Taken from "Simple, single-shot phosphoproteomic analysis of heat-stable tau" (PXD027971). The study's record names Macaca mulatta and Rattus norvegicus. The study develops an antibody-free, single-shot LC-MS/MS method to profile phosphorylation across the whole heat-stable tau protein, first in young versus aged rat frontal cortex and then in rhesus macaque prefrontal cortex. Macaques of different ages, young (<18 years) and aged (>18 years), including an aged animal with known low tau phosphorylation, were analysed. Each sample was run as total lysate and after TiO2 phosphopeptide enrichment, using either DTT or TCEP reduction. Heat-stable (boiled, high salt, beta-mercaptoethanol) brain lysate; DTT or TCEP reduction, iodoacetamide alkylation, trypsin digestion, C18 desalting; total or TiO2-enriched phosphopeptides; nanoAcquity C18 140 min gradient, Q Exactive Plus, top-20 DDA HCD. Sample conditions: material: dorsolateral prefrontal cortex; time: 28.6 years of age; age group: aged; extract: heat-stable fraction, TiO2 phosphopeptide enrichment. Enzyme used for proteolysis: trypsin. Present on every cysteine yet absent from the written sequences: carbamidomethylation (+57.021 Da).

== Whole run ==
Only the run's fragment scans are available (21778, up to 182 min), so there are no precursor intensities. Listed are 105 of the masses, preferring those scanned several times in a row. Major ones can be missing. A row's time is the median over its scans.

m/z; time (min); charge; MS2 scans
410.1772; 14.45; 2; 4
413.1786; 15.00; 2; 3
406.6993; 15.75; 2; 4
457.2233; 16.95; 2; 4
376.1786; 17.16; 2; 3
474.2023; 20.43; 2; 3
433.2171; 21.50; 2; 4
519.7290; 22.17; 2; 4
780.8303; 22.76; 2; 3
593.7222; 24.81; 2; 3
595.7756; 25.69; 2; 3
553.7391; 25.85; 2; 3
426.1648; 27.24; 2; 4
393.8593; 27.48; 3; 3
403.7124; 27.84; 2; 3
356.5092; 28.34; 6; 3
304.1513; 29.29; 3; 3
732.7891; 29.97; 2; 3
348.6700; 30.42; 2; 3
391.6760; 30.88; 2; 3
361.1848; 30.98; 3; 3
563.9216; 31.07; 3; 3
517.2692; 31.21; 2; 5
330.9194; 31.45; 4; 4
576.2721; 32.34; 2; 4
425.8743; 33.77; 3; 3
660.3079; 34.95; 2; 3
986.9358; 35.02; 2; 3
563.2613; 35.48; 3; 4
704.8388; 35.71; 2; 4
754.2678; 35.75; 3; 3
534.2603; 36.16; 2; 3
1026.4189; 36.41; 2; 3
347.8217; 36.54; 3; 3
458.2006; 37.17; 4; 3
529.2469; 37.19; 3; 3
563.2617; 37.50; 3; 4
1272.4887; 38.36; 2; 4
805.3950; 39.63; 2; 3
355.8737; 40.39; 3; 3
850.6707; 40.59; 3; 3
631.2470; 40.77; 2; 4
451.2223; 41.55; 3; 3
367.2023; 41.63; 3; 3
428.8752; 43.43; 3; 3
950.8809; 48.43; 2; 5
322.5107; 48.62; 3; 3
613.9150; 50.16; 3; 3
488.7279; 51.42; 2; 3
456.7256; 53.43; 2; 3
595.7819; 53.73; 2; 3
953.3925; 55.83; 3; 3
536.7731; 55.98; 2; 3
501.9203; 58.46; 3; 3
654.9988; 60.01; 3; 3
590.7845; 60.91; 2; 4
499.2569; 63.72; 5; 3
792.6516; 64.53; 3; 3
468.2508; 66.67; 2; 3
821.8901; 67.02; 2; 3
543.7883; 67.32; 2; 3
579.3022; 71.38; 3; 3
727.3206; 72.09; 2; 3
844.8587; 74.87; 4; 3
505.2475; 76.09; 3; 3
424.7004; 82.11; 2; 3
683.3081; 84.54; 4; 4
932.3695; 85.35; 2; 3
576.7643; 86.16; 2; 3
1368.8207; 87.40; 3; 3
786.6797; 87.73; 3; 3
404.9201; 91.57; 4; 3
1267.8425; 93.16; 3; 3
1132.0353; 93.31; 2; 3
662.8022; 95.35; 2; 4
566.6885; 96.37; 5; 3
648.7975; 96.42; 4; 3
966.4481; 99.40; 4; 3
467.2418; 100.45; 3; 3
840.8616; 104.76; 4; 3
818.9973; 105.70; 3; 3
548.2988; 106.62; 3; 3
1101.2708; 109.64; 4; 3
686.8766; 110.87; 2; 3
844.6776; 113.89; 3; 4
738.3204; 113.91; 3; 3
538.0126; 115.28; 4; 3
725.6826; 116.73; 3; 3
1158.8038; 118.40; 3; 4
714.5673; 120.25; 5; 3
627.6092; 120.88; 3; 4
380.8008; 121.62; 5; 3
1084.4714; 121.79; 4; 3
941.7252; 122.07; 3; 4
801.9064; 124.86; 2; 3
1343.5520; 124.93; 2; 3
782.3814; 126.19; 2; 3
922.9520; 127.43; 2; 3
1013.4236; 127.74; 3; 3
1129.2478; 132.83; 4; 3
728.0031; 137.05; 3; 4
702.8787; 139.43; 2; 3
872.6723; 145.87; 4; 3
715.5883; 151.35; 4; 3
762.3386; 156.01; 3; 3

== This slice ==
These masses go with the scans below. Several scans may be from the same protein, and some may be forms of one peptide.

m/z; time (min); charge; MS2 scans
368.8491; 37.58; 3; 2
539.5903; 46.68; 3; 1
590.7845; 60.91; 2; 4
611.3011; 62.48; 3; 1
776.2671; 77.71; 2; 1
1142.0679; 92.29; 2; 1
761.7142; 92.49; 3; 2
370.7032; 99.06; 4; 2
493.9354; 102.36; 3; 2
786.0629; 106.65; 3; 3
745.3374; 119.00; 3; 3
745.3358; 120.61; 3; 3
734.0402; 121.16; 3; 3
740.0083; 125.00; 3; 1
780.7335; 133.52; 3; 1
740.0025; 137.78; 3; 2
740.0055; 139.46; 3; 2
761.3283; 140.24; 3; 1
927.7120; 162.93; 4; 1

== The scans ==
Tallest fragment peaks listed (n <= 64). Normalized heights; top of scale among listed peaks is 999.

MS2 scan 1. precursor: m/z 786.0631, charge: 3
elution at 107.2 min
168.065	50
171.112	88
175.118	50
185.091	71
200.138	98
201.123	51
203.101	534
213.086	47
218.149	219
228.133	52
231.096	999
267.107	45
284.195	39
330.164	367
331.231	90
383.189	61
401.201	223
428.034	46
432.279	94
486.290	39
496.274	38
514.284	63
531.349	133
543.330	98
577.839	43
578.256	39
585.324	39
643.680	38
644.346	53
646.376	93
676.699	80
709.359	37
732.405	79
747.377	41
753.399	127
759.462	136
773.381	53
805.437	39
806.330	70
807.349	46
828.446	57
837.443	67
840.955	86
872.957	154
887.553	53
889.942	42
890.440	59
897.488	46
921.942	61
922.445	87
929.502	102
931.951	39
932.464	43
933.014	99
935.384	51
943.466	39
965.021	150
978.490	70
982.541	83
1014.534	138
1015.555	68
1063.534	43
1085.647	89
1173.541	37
Sequence: TEVALAKDM(ox)ES(ph)PTKLDVTLAK (confidence 0.99)
Protein: Microtubule-associated protein (MAP4, F7BEU8)
Ion assignments: 218.149 = y2; 331.231 = y3; 432.279 = y4; 531.349 = y5; 646.376 = y6; 759.462 = y7; 887.553 = y8; 1085.647 = y10; 543.330 = y10^2+; 921.942 = y16^2+; 978.490 = y17^2+; 1063.534 = y19^2+; 709.359 = y19^3+; 231.096 = b2; 330.164 = b3; 401.201 = b4; 514.284 = b5; 585.324 = b6; 828.446 = b8; 200.138 = y2-H2O; 201.123 = y2-NH3; 486.290 = y9-NH3^2+; 577.839 = y11-H3PO4^2+; 773.381 = y14-H3PO4^2+; 837.443 = y15-H3PO4^2+; 872.957 = y16-H3PO4^2+; 889.942 = y16-CH4SO^2+; 929.502 = y17-H3PO4^2+; 965.021 = y18-H3PO4^2+; 213.086 = b2-H2O; 383.189 = b4-H2O; 496.274 = b5-H2O; 1173.541 = b11-H3PO4; 203.101 = a2; 753.399 = prec-H3PO4^3+; 171.112 = internal VA; 284.195 = internal VAL; 890.440 = y16-CH4SO^2+ M+1; 922.445 = y16^2+ M+1

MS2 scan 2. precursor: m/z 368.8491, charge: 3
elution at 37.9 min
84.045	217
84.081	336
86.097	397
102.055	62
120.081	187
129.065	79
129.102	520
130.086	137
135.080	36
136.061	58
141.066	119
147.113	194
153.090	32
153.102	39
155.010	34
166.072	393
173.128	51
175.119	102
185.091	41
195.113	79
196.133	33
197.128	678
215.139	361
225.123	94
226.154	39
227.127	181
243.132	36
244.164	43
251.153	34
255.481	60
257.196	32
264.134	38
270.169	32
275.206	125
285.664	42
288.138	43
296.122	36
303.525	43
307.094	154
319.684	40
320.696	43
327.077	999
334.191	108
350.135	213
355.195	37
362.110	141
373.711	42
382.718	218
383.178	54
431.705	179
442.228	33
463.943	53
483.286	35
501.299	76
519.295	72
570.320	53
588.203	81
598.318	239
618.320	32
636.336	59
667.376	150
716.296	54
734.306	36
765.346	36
Sequence: ELPPS(ph)PEKK (confidence 0.99)
Protein: Microtubule-associated protein (MAP4, F7BEU8)
Ion assignments: 147.113 = y1; 275.206 = y2; 501.299 = y4; 251.153 = y4^2+; 765.346 = y6; 383.178 = y6^2+; 431.705 = y7^2+; 288.138 = y7^3+; 243.132 = b2; 129.102 = y1-H2O; 130.086 = y1-NH3; 257.196 = y2-H2O; 483.286 = y4-H2O; 570.320 = y5-H3PO4; 285.664 = y5-H3PO4^2+; 667.376 = y6-H3PO4; 334.191 = y6-H3PO4^2+; 382.718 = y7-H3PO4^2+; 225.123 = b2-H2O; 102.055 = a1; 215.139 = a2; 355.195 = internal PEK; 362.110 = internal PPS(ph); 588.203 = internal PPS(ph)PE; 716.296 = internal PPS(ph)PEK; 84.045 = E-H2O immonium; 84.081 = K-NH3 immonium; 86.097 = L/I immonium

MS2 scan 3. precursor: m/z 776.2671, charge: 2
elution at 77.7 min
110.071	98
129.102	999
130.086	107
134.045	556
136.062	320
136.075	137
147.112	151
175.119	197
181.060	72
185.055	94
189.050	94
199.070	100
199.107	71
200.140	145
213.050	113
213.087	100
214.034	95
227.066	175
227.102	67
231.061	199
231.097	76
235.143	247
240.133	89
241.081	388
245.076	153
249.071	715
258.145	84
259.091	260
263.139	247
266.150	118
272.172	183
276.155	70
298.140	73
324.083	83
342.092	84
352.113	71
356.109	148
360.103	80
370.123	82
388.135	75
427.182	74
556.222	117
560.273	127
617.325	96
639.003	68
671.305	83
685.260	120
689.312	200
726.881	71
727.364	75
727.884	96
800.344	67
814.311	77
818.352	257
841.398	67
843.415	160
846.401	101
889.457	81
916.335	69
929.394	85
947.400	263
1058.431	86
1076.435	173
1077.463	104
Sequence: YVIS(ph)DEEEEEDD (confidence 0.99)
Protein: RNA polymerase-associated protein LEO1 (LEO1, H9EU16)
Ion assignments: 134.045 = y1; 249.071 = y2; 263.139 = b2; 916.335 = b7; 231.061 = y2-H2O; 360.103 = y3-H2O; 560.273 = b5-H3PO4; 689.312 = b6-H3PO4; 818.352 = b7-H3PO4; 947.400 = b8-H3PO4; 1076.435 = b9-H3PO4; 235.143 = a2; 370.123 = internal EEE-H2O; 388.135 = internal EEE; 136.075 = Y immonium

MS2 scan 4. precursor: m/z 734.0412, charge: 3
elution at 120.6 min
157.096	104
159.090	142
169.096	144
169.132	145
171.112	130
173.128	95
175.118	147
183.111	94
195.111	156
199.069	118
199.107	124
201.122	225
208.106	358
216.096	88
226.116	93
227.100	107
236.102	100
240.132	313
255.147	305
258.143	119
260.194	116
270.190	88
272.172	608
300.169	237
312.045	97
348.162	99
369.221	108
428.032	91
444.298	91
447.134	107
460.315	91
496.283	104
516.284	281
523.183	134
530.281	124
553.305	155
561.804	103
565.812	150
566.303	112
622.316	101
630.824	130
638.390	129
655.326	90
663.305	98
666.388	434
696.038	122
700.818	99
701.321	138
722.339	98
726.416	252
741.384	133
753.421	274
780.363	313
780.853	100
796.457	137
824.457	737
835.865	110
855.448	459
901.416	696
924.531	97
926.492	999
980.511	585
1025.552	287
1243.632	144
Sequence: RLPEGISASS(ph)PVAEEHSLIK (confidence 0.75) or RLPEGISAS(ph)SPVAEEHSLIK (confidence 0.20)
The peaks do not settle the modification site.
Protein: Dystrobrevin alpha (DTNA, F7ELA6)
Ion assignments under the best match: 260.194 = y2; 460.315 = y4; 726.416 = y6; 855.448 = y7; 926.492 = y8; 1025.552 = y9; 561.804 = y10^2+; 270.190 = b2; 496.283 = b4; 553.305 = b5; 666.388 = b6; 753.421 = b7; 824.457 = b8; 175.118 = b3-H2O^2+; 240.132 = b4-NH3^2+; 980.511 = b10-H3PO4; 638.390 = a6; 796.457 = a8; 171.112 = internal GI; 173.128 = internal IS-CO; 183.111 = internal IS-H2O; 199.107 = internal PE-CO; 201.122 = internal IS; 227.100 = internal PE; 258.143 = internal GIS; 663.305 = internal PVAEEH

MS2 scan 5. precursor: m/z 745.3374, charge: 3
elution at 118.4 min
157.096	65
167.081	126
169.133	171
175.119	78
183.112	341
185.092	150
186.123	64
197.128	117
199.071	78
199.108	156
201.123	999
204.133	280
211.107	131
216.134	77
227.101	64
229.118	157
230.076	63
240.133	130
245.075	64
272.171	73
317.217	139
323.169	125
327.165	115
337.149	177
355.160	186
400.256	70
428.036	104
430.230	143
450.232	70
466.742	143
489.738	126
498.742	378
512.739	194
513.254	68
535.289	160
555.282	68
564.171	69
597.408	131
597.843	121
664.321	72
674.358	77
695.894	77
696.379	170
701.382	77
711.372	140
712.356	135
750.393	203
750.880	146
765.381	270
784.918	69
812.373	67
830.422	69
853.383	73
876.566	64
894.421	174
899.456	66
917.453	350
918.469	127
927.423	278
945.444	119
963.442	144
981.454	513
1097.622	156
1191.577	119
Sequence: EVGSLKDM(ox)S(ph)PLSETEM(ox)ALGK (confidence 0.70) or EVGS(ph)LKDM(ox)SPLSETEM(ox)ALGK (confidence 0.20)
The peaks do not settle the modification site.
Protein: Microtubule-associated protein (MAP4, F7BEU8)
Ion assignments under the best match: 204.133 = y2; 317.217 = y3; 535.289 = y5; 765.381 = y7; 894.421 = y8; 981.454 = y9; 229.118 = b2; 186.123 = y2-H2O; 701.382 = y7-CH4SO; 830.422 = y8-CH4SO; 917.453 = y9-CH4SO; 963.442 = y9-H2O; 211.107 = b2-H2O; 355.160 = b4-H2O; 201.123 = a2

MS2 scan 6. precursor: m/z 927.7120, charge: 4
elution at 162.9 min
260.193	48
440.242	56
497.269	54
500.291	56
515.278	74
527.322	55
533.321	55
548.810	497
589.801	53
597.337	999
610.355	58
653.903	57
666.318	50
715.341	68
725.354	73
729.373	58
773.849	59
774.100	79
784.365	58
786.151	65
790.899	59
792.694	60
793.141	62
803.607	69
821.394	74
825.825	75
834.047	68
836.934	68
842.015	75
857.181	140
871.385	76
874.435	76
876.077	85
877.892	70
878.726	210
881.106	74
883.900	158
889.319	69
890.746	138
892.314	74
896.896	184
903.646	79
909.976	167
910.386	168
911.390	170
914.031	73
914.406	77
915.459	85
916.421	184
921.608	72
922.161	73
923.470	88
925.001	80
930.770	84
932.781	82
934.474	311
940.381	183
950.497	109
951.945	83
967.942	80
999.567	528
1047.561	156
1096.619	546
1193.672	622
Sequence: EVGSLKDMS(ph)PLSETEMALGKDLTPPPETEVALIK isolated at M+2 (confidence 0.45) or EVGS(ph)LKDMSPLSETEMALGKDLTPPPETEVALIK isolated at M+2 (confidence 0.10) or none of these (confidence 0.45)
The peaks do not settle the modification site.
Protein: Microtubule-associated protein (MAP4, F7BEU8), if the peptide is right
Ion assignments under the best match: 260.193 = y2; 999.567 = y9; 500.291 = y9^2+; 1096.619 = y10; 548.810 = y10^2+; 1193.672 = y11; 597.337 = y11^2+; 729.373 = b7

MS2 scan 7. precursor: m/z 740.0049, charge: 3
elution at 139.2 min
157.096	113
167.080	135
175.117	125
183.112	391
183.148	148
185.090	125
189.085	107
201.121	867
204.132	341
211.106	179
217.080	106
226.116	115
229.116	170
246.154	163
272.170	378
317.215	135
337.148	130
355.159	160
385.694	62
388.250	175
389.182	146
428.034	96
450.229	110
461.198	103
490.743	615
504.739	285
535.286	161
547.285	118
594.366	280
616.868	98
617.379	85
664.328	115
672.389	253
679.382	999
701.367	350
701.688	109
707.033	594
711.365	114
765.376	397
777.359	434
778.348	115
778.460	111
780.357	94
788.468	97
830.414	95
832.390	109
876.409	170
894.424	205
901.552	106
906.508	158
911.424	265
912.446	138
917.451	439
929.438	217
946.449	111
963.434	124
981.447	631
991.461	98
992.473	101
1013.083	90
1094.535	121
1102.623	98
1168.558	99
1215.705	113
Sequence: EVGSLKDMS(ph)PLSETEM(ox)ALGK (confidence 0.80) or EVGS(ph)LKDMSPLSETEM(ox)ALGK (confidence 0.20)
The peaks do not settle the modification site.
Protein: Microtubule-associated protein (MAP4, F7BEU8)
Ion assignments under the best match: 204.132 = y2; 317.215 = y3; 388.250 = y4; 535.286 = y5; 664.328 = y6; 765.376 = y7; 894.424 = y8; 981.447 = y9; 1094.535 = y10; 229.116 = b2; 830.414 = y8-CH4SO; 876.409 = y8-H2O; 917.451 = y9-CH4SO; 963.434 = y9-H2O; 946.449 = y18-H3PO4^2+; 211.106 = b2-H2O; 355.159 = b4-H2O; 711.365 = b7-H2O; 929.438 = b9-H3PO4; 201.121 = a2; 389.182 = internal M(ox)ALG

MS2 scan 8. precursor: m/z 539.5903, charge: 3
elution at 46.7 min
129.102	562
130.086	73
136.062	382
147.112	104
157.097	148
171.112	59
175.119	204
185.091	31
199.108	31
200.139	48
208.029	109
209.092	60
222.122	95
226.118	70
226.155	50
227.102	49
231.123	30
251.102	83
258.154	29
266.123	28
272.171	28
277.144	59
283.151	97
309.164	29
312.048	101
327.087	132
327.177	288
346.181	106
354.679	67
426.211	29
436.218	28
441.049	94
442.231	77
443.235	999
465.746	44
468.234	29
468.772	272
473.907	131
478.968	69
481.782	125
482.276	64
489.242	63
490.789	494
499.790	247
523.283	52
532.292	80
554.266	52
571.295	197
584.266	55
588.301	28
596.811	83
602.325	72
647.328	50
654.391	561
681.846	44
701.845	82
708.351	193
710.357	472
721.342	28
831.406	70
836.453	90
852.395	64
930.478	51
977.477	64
Sequence: VGS(ph)TENIKHQPGGGR (confidence 0.90) or VGST(ph)ENIKHQPGGGR (confidence 0.05)
The peaks do not settle the modification site.
Protein: Microtubule-associated protein (MAP4, F7BEU8)
Ion assignments under the best match: 175.119 = y1; 346.181 = y4; 443.235 = y5; 222.122 = y5^2+; 571.295 = y6; 708.351 = y7; 354.679 = y7^2+; 836.453 = y8; 532.292 = y10^2+; 596.811 = y11^2+; 647.328 = y12^2+; 157.097 = b2; 426.211 = y5-NH3; 554.266 = y6-NH3; 588.301 = y11-NH3^2+; 681.846 = y13-H3PO4^2+; 710.357 = y14-H3PO4^2+; 226.118 = b3-H3PO4; 129.102 = a2; 266.123 = internal HQ

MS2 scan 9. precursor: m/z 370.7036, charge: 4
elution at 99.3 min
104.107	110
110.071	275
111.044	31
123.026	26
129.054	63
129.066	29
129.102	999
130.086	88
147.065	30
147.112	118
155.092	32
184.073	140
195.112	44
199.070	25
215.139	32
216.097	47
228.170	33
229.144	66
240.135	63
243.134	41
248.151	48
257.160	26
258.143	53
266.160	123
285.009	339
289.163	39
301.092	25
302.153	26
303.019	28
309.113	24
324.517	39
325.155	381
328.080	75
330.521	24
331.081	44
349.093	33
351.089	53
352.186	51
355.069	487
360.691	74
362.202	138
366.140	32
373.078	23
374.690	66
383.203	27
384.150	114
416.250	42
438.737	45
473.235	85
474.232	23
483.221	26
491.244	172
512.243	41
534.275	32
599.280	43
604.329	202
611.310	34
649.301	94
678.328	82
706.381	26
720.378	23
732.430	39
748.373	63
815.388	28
Sequence: HKPGGGDVKIESQK (confidence 0.99)
Protein: Microtubule-associated protein (MAP4, F7BEU8)
Ion assignments: 147.112 = y1; 362.202 = y3; 491.244 = y4; 604.329 = y5; 732.430 = y6; 416.250 = y7^2+; 266.160 = b2; 534.275 = b6; 649.301 = b7; 325.155 = b7^2+; 748.373 = b8; 374.690 = b8^2+; 438.737 = b9^2+; 330.521 = b10^3+; 129.102 = y1-H2O; 130.086 = y1-NH3; 257.160 = y2-H2O; 258.143 = y2-NH3; 473.235 = y4-H2O; 248.151 = b2-H2O; 720.378 = a8; 384.150 = internal PGGGD; 483.221 = internal PGGGDV; 110.071 = H immonium

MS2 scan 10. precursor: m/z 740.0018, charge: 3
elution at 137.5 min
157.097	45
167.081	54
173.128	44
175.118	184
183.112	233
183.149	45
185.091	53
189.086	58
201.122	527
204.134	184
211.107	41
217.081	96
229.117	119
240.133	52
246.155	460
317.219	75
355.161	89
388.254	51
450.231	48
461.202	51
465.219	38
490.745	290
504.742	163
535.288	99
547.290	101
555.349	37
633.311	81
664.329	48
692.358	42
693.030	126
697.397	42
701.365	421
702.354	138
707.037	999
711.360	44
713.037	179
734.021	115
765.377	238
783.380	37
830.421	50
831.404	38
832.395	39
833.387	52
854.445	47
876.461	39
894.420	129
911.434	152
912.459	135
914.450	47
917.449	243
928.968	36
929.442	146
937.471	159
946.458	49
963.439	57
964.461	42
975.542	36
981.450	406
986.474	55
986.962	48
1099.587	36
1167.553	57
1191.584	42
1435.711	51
Sequence: EVGSLKDMS(ph)PLSETEM(ox)ALGK (confidence 0.80) or EVGS(ph)LKDMSPLSETEM(ox)ALGK (confidence 0.10)
The peaks do not settle the modification site.
Protein: Microtubule-associated protein (MAP4, F7BEU8)
Ion assignments under the best match: 204.134 = y2; 317.219 = y3; 388.254 = y4; 535.288 = y5; 664.329 = y6; 765.377 = y7; 894.420 = y8; 981.450 = y9; 1191.584 = y11; 229.117 = b2; 830.421 = y8-CH4SO; 917.449 = y9-CH4SO; 963.439 = y9-H2O; 946.458 = y18-H3PO4^2+; 211.107 = b2-H2O; 355.161 = b4-H2O; 711.360 = b7-H2O; 929.442 = b9-H3PO4; 465.219 = b9-H3PO4^2+; 201.122 = a2; 461.202 = internal EM(ox)AL

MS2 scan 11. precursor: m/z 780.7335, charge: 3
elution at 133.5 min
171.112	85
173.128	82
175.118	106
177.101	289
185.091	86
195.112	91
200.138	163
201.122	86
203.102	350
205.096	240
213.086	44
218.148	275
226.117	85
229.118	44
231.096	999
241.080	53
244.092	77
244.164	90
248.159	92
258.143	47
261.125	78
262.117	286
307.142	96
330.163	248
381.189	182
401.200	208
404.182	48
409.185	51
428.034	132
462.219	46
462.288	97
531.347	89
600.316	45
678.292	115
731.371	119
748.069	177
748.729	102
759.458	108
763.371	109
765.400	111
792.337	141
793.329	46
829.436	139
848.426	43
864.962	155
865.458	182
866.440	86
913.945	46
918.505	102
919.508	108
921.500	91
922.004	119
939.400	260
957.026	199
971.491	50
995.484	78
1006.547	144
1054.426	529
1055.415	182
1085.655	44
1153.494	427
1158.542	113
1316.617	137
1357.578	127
Against scan 1, the neutral mass is about 15.99 Da lighter. Recurring here: scan 1's b2, b3, b4, y2, y5, y7 and y10. Moved by the same mass, divided by the ion's charge: that scan's y16^2+ to 913.945.
Sequence: TEVALAKDMES(ph)PTKLDVTLAK (confidence 0.95)
Protein: Microtubule-associated protein (MAP4, F7BEU8)
Ion assignments: 218.148 = y2; 531.347 = y5; 759.458 = y7; 1085.655 = y10; 913.945 = y16^2+; 231.096 = b2; 330.163 = b3; 401.200 = b4; 200.138 = y2-H2O; 201.122 = y2-NH3; 765.400 = y14-H3PO4^2+; 829.436 = y15-H3PO4^2+; 864.962 = y16-H3PO4^2+; 921.500 = y17-H3PO4^2+; 957.026 = y18-H3PO4^2+; 1006.547 = y19-H3PO4^2+; 213.086 = b2-H2O; 203.102 = a2; 748.069 = prec-H3PO4^3+; 865.458 = y16-H3PO4^2+ M+1; 922.004 = y17-H3PO4^2+ M+1

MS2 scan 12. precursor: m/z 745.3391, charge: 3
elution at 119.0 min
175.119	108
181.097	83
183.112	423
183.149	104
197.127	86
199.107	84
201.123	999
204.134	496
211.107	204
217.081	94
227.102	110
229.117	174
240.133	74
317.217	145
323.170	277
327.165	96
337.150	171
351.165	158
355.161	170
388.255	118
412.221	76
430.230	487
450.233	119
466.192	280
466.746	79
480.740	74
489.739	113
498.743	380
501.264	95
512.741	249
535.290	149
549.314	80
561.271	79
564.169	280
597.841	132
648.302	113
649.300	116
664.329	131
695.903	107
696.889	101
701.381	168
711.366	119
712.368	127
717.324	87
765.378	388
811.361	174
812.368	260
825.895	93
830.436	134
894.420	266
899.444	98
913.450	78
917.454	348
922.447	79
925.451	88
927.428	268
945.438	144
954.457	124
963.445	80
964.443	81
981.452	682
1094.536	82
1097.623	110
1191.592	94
Sequence: EVGSLKDM(ox)S(ph)PLSETEM(ox)ALGK (confidence 0.85) or EVGS(ph)LKDM(ox)SPLSETEM(ox)ALGK (confidence 0.10)
The peaks do not settle the modification site.
Protein: Microtubule-associated protein (MAP4, F7BEU8)
Ion assignments under the best match: 204.134 = y2; 317.217 = y3; 388.255 = y4; 535.290 = y5; 664.329 = y6; 765.378 = y7; 894.420 = y8; 981.452 = y9; 1094.536 = y10; 1191.592 = y11; 229.117 = b2; 701.381 = y7-CH4SO; 917.454 = y9-CH4SO; 963.445 = y9-H2O; 954.457 = y18-H3PO4^2+; 211.107 = b2-H2O; 355.161 = b4-H2O; 711.366 = b7-H2O; 945.438 = b9-H3PO4; 201.123 = a2; 217.081 = internal SE; 964.443 = y9-H2O M+1

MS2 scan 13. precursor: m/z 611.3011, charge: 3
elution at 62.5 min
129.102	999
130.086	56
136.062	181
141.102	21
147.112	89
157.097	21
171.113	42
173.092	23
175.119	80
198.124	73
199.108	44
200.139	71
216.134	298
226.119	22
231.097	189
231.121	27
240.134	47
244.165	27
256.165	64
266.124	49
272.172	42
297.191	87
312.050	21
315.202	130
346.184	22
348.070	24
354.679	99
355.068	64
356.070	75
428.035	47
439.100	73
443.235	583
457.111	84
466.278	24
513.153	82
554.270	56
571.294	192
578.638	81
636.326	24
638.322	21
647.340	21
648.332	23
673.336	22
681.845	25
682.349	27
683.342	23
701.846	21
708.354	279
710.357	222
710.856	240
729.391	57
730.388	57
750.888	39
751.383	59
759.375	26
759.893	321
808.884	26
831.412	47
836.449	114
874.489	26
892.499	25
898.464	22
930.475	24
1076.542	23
Compared with scan 8, the neutral mass is about 215.13 Da heavier. Recurring here: that scan's y1, y4, y5, y6, y7, y7^2+, y8 and y12^2+.
Sequence: SKVGS(ph)TENIKHQPGGGR (confidence 0.80) or SKVGST(ph)ENIKHQPGGGR (confidence 0.20)
The peaks do not settle the modification site.
Protein: Microtubule-associated protein (MAP4, F7BEU8)
Ion assignments under the best match: 175.119 = y1; 346.184 = y4; 443.235 = y5; 571.294 = y6; 708.354 = y7; 354.679 = y7^2+; 836.449 = y8; 647.340 = y12^2+; 808.884 = y15^2+; 216.134 = b2; 315.202 = b3; 554.270 = y6-NH3; 638.322 = y12-H2O^2+; 681.845 = y13-H3PO4^2+; 710.357 = y14-H3PO4^2+; 759.893 = y15-H3PO4^2+; 198.124 = b2-H2O; 199.108 = b2-NH3; 297.191 = b3-H2O; 898.464 = b9-H3PO4; 578.638 = prec-H3PO4^3+; 129.102 = internal VG-CO; 157.097 = internal VG; 226.119 = internal QP; 231.097 = internal TE; 266.124 = internal HQ; 682.349 = y13-H3PO4^2+ M+1; 710.856 = y14-H3PO4^2+ M+1

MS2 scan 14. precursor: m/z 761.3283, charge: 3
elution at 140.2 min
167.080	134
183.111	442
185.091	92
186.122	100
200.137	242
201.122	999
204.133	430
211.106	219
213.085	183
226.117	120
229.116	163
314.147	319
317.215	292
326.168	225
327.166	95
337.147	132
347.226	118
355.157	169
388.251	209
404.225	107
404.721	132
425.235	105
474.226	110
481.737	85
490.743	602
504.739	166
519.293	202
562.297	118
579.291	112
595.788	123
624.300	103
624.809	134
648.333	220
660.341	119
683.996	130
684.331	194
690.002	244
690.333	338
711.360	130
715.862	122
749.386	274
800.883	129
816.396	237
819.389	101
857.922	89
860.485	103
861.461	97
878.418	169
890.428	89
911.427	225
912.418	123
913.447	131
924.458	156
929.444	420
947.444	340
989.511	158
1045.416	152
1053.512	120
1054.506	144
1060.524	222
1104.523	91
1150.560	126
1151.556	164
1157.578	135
Compared with scan 12, the neutral mass is about 47.97 Da heavier. Recurring here: that scan's b2, y2, y3 and y4.
Sequence: EVGSLKDMS(ph)PLS(ph)ETEMALGK (confidence 0.80) or EVGS(ph)LKDMSPLS(ph)ETEMALGK (confidence 0.20)
The peaks do not settle the modification site.
Protein: Microtubule-associated protein (MAP4, F7BEU8)
Ion assignments under the best match: 204.133 = y2; 317.215 = y3; 388.251 = y4; 519.293 = y5; 648.333 = y6; 749.386 = y7; 878.418 = y8; 1045.416 = y9; 229.116 = b2; 186.122 = y2-H2O; 947.444 = y9-H3PO4; 474.226 = y9-H3PO4^2+; 1060.524 = y10-H3PO4; 1157.578 = y11-H3PO4; 579.291 = y11-H3PO4^2+; 211.106 = b2-H2O; 355.157 = b4-H2O; 711.360 = b7-H2O; 929.444 = b9-H3PO4; 201.122 = a2

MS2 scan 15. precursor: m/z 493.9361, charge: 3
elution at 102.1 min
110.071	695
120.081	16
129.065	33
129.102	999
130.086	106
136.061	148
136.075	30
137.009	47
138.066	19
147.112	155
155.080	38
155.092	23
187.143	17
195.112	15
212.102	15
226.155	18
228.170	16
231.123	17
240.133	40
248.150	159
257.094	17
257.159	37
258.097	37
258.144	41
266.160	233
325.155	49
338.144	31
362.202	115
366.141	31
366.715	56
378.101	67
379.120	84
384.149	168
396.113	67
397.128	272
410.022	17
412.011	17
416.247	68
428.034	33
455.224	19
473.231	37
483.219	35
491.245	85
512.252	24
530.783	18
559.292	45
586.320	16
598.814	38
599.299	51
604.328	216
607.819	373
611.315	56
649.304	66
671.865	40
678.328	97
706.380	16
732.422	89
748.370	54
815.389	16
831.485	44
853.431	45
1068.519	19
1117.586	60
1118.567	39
The same neutral mass as scan 9, in a different charge state, but 3 min later. The peaks in common include scan 9's b7^2+, b8, y1, y3, y4, y5, y6 and y7^2+.
Sequence: HKPGGGDVKIESQK (confidence 0.99)
Protein: Microtubule-associated protein (MAP4, F7BEU8)
Ion assignments: 147.112 = y1; 362.202 = y3; 491.245 = y4; 604.328 = y5; 732.422 = y6; 366.715 = y6^2+; 831.485 = y7; 416.247 = y7^2+; 530.783 = y10^2+; 1117.586 = y11; 559.292 = y11^2+; 607.819 = y12^2+; 671.865 = y13^2+; 266.160 = b2; 649.304 = b7; 325.155 = b7^2+; 748.370 = b8; 129.102 = y1-H2O; 130.086 = y1-NH3; 257.159 = y2-H2O; 258.144 = y2-NH3; 473.231 = y4-H2O; 586.320 = y5-H2O; 598.814 = y12-H2O^2+; 248.150 = b2-H2O; 155.080 = internal PG; 212.102 = internal PGG; 226.155 = internal KP; 228.170 = internal VK; 384.149 = internal PGGGD; 483.219 = internal PGGGDV; 110.071 = H immonium

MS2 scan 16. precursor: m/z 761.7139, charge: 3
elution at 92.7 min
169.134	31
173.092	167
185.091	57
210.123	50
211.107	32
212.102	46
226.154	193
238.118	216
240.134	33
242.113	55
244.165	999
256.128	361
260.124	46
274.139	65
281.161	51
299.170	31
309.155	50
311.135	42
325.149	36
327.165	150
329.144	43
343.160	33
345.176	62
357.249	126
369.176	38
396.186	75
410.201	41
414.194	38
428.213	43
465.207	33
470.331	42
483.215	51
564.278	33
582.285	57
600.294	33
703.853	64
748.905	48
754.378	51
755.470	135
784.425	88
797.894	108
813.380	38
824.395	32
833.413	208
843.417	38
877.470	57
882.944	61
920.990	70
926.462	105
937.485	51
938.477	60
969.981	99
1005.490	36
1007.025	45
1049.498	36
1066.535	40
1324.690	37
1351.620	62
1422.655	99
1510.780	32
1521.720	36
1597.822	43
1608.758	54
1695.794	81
Sequence: ATTASSVASTGPSSRS(ph)PSTLLPK (confidence 0.65) or ATTASSVASTGPSS(ph)RSPSTLLPK (confidence 0.15) or ATTASSVASTGPS(ph)SRSPSTLLPK (confidence 0.10)
The peaks do not settle the modification site.
Protein: Microtubule-associated protein (MAP4, F7BEU8)
Ion assignments under the best match: 244.165 = y2; 357.249 = y3; 470.331 = y4; 755.470 = y7; 703.853 = y13^2+; 754.378 = y14^2+; 797.894 = y15^2+; 833.413 = y16^2+; 882.944 = y17^2+; 926.462 = y18^2+; 969.981 = y19^2+; 1005.490 = y20^2+; 173.092 = b2; 274.139 = b3; 345.176 = b4; 226.154 = y2-H2O; 748.905 = y15-H3PO4^2+; 784.425 = y16-H3PO4^2+; 877.470 = y18-H3PO4^2+; 920.990 = y19-H3PO4^2+; 1007.025 = y21-H3PO4^2+; 256.128 = b3-H2O; 327.165 = b4-H2O; 414.194 = b5-H2O; 600.294 = b7-H2O; 185.091 = internal PS; 242.113 = internal GPS; 260.124 = internal TAS; 329.144 = internal GPSS; 343.160 = internal STGP

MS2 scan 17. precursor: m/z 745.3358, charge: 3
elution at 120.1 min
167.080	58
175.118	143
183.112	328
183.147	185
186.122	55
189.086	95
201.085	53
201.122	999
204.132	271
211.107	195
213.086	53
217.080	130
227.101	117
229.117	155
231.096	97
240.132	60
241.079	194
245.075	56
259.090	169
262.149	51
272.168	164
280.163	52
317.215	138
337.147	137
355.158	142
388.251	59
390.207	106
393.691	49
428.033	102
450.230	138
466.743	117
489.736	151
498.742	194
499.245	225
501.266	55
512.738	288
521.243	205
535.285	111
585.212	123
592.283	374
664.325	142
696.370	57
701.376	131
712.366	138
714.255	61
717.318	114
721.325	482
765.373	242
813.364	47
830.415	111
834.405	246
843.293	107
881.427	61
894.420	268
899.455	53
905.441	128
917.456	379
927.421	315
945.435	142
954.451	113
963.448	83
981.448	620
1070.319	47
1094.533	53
Same precursor as scan 12. The peaks in common include that scan's y3, y4, y5, y6, y7, y8, y9 and y10.
Sequence: EVGSLKDM(ox)S(ph)PLSETEM(ox)ALGK (confidence 0.80) or EVGS(ph)LKDM(ox)SPLSETEM(ox)ALGK (confidence 0.20)
The peaks do not settle the modification site.
Protein: Microtubule-associated protein (MAP4, F7BEU8)
Ion assignments under the best match: 204.132 = y2; 317.215 = y3; 388.251 = y4; 535.285 = y5; 664.325 = y6; 765.373 = y7; 894.420 = y8; 981.448 = y9; 1094.533 = y10; 229.117 = b2; 186.122 = y2-H2O; 701.376 = y7-CH4SO; 830.415 = y8-CH4SO; 954.451 = y18-H3PO4^2+; 211.107 = b2-H2O; 355.158 = b4-H2O; 945.435 = b9-H3PO4; 201.122 = a2

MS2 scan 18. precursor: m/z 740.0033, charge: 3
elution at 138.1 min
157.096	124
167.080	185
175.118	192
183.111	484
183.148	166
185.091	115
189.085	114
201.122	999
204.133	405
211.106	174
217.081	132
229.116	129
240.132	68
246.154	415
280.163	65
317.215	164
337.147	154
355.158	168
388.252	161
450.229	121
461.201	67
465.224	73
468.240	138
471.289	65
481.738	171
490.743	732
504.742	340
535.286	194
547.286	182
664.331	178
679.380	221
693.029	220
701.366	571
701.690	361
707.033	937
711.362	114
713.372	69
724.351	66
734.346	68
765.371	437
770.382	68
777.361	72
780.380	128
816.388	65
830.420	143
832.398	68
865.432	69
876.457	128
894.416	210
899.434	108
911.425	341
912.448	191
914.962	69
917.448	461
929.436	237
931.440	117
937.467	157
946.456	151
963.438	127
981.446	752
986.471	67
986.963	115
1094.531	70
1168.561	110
Compared with scan 12, this peptide measures about 16.01 Da lighter. The peaks in common include that scan's y3, y4, y5, y6, y7, y8, y9 and y10.
Sequence: EVGSLKDMS(ph)PLSETEM(ox)ALGK (confidence 0.70) or EVGS(ph)LKDMSPLSETEM(ox)ALGK (confidence 0.30)
The peaks do not settle the modification site.
Protein: Microtubule-associated protein (MAP4, F7BEU8)
Ion assignments under the best match: 204.133 = y2; 317.215 = y3; 388.252 = y4; 535.286 = y5; 664.331 = y6; 765.371 = y7; 894.416 = y8; 981.446 = y9; 1094.531 = y10; 229.116 = b2; 471.289 = y5-CH4SO; 830.420 = y8-CH4SO; 917.448 = y9-CH4SO; 963.438 = y9-H2O; 946.456 = y18-H3PO4^2+; 211.106 = b2-H2O; 355.158 = b4-H2O; 468.240 = b5-H2O; 711.362 = b7-H2O; 929.436 = b9-H3PO4; 465.224 = b9-H3PO4^2+; 201.122 = a2; 461.201 = internal EM(ox)AL

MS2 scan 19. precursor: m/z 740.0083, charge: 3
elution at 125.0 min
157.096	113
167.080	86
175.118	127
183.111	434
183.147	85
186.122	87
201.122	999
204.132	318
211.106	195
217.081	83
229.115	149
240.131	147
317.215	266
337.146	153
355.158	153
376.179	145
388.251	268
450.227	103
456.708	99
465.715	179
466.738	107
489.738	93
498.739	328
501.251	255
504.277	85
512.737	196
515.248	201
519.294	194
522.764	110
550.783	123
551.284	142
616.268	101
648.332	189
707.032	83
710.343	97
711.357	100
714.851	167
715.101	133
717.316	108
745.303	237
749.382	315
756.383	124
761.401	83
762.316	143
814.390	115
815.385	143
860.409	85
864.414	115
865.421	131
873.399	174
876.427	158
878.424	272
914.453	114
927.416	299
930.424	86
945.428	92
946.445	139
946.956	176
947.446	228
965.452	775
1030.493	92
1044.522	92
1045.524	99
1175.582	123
Against scan 12, this peptide measures about 15.99 Da lighter. The peaks in common include scan 12's b2, y2, y3 and y4. Moved by the same mass: scan 12's y5 to 519.294, y6 to 648.332, y7 to 749.382, y8 to 878.424, y9 to 965.452.
Sequence: EVGSLKDM(ox)S(ph)PLSETEMALGK (confidence 0.75) or EVGS(ph)LKDM(ox)SPLSETEMALGK (confidence 0.20)
The peaks do not settle the modification site.
Protein: Microtubule-associated protein (MAP4, F7BEU8)
Ion assignments under the best match: 204.132 = y2; 317.215 = y3; 388.251 = y4; 519.294 = y5; 648.332 = y6; 749.382 = y7; 878.424 = y8; 965.452 = y9; 1175.582 = y11; 745.303 = y13^2+; 229.115 = b2; 186.122 = y2-H2O; 860.409 = y8-H2O; 947.446 = y9-H2O; 946.445 = y18-H3PO4^2+; 211.106 = b2-H2O; 355.158 = b4-H2O; 711.357 = b7-H2O; 945.428 = b9-H3PO4; 201.122 = a2; 157.096 = internal VG; 217.081 = internal SE

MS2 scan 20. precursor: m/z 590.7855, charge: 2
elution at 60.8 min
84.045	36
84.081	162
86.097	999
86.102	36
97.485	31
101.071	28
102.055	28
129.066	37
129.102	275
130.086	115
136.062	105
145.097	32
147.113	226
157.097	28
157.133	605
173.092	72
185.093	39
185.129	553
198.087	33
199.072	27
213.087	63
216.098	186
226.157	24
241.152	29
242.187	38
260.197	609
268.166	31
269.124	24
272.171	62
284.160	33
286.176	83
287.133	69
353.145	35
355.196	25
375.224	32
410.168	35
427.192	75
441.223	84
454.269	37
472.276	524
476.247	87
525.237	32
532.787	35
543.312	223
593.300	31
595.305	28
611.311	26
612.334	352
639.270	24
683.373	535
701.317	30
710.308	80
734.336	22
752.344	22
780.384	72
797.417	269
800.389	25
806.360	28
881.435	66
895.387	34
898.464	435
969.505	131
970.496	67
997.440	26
Sequence: LATNAS(ph)APDLK (confidence 0.99)
Protein: Microtubule-associated protein (MAP4, F7BEU8)
Ion assignments: 147.113 = y1; 260.197 = y2; 375.224 = y3; 472.276 = y4; 543.312 = y5; 710.308 = y6; 895.387 = y8; 185.129 = b2; 286.176 = b3; 129.102 = y1-H2O; 130.086 = y1-NH3; 242.187 = y2-H2O; 454.269 = y4-H2O; 612.334 = y6-H3PO4; 683.373 = y7-H3PO4; 797.417 = y8-H3PO4; 898.464 = y9-H3PO4; 969.505 = y10-H3PO4; 525.237 = y10-H2O^2+; 268.166 = b3-H2O; 611.311 = b7-H3PO4; 157.133 = a2; 145.097 = internal AT-CO; 173.092 = internal AT; 185.093 = internal PD-CO; 198.087 = internal TN-H2O; 213.087 = internal PD; 216.098 = internal TN; 269.124 = internal ATN-H2O; 287.133 = internal ATN; 84.081 = K-NH3 immonium; 86.097 = L/I immonium

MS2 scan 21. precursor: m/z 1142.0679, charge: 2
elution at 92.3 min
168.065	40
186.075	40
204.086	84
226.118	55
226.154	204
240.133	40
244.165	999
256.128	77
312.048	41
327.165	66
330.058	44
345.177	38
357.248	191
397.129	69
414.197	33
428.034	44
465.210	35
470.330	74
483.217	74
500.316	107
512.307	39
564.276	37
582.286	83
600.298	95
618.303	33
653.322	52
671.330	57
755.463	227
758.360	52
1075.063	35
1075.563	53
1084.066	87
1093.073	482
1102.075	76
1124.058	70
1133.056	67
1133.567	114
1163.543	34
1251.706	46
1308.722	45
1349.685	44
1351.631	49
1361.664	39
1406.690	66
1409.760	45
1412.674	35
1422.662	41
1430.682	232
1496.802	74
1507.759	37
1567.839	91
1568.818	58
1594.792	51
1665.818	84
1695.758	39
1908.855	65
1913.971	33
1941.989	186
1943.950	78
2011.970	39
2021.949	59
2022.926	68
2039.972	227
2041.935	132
Sequence: ATTASSVASTGPSSRS(ph)PSTLLPK (confidence 0.95)
Protein: Microtubule-associated protein (MAP4, F7BEU8)
Ion assignments: 244.165 = y2; 357.248 = y3; 470.330 = y4; 755.463 = y7; 1349.685 = y12; 1406.690 = y13; 1507.759 = y14; 1594.792 = y15; 1665.818 = y16; 345.177 = b4; 618.303 = b7; 1361.664 = b15; 2039.972 = b21; 226.154 = y2-H2O; 1251.706 = y12-H3PO4; 1308.722 = y13-H3PO4; 1409.760 = y14-H3PO4; 1496.802 = y15-H3PO4; 1567.839 = y16-H3PO4; 256.128 = b3-H2O; 327.165 = b4-H2O; 414.197 = b5-H2O; 600.298 = b7-H2O; 671.330 = b8-H2O; 758.360 = b9-H2O; 1430.682 = b16-H3PO4; 1908.855 = b20-H2O; 1941.989 = b21-H3PO4; 2021.949 = b21-H2O; 2022.926 = b21-NH3; 2011.970 = a21; 1093.073 = prec-H3PO4^2+; 1133.056 = prec-H2O^2+; 1133.567 = prec-NH3^2+; 512.307 = internal PSTLL

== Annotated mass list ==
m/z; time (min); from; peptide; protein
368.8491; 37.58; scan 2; ELPPS(ph)PEKK; MAP4
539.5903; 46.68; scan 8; VGS(ph)TENIKHQPGGGR (site uncertain); MAP4
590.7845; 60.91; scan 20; LATNAS(ph)APDLK; MAP4
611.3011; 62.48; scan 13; SKVGS(ph)TENIKHQPGGGR (site uncertain); MAP4
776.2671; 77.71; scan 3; YVIS(ph)DEEEEEDD; LEO1
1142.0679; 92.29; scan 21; ATTASSVASTGPSSRS(ph)PSTLLPK; MAP4
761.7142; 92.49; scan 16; ATTASSVASTGPSSRS(ph)PSTLLPK (site uncertain); MAP4
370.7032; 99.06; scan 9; HKPGGGDVKIESQK; MAP4
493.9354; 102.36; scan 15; HKPGGGDVKIESQK; MAP4
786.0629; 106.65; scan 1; TEVALAKDM(ox)ES(ph)PTKLDVTLAK; MAP4
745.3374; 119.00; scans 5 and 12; EVGSLKDM(ox)S(ph)PLSETEM(ox)ALGK (site uncertain); MAP4
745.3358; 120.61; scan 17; EVGSLKDM(ox)S(ph)PLSETEM(ox)ALGK (site uncertain); MAP4
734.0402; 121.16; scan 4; RLPEGISASS(ph)PVAEEHSLIK (site uncertain); DTNA
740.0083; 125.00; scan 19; EVGSLKDM(ox)S(ph)PLSETEMALGK (site uncertain); MAP4
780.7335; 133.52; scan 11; TEVALAKDMES(ph)PTKLDVTLAK; MAP4
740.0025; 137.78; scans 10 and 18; EVGSLKDMS(ph)PLSETEM(ox)ALGK (site uncertain); MAP4
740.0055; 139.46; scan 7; EVGSLKDMS(ph)PLSETEM(ox)ALGK (site uncertain); MAP4
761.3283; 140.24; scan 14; EVGSLKDMS(ph)PLS(ph)ETEMALGK (site uncertain); MAP4
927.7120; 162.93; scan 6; EVGSLKDMS(ph)PLSETEMALGKDLTPPPETEVALIK isolated at M+2 (only a guess); MAP4, if the peptide is right

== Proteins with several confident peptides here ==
- Scans 1, 2, 5, 7, 8, 9, 10, 11, 12, 13, 14, 15, 16, 17, 18, 19, 20 and 21: 8 peptides of Microtubule-associated protein (MAP4, F7BEU8). These scans cover residues 279-299, 482-501, 1820-1828, 1938-1960, 2051-2061, 2065-2081 and 2175-2188 of its 2279 residues. Scan 6 may belong here too.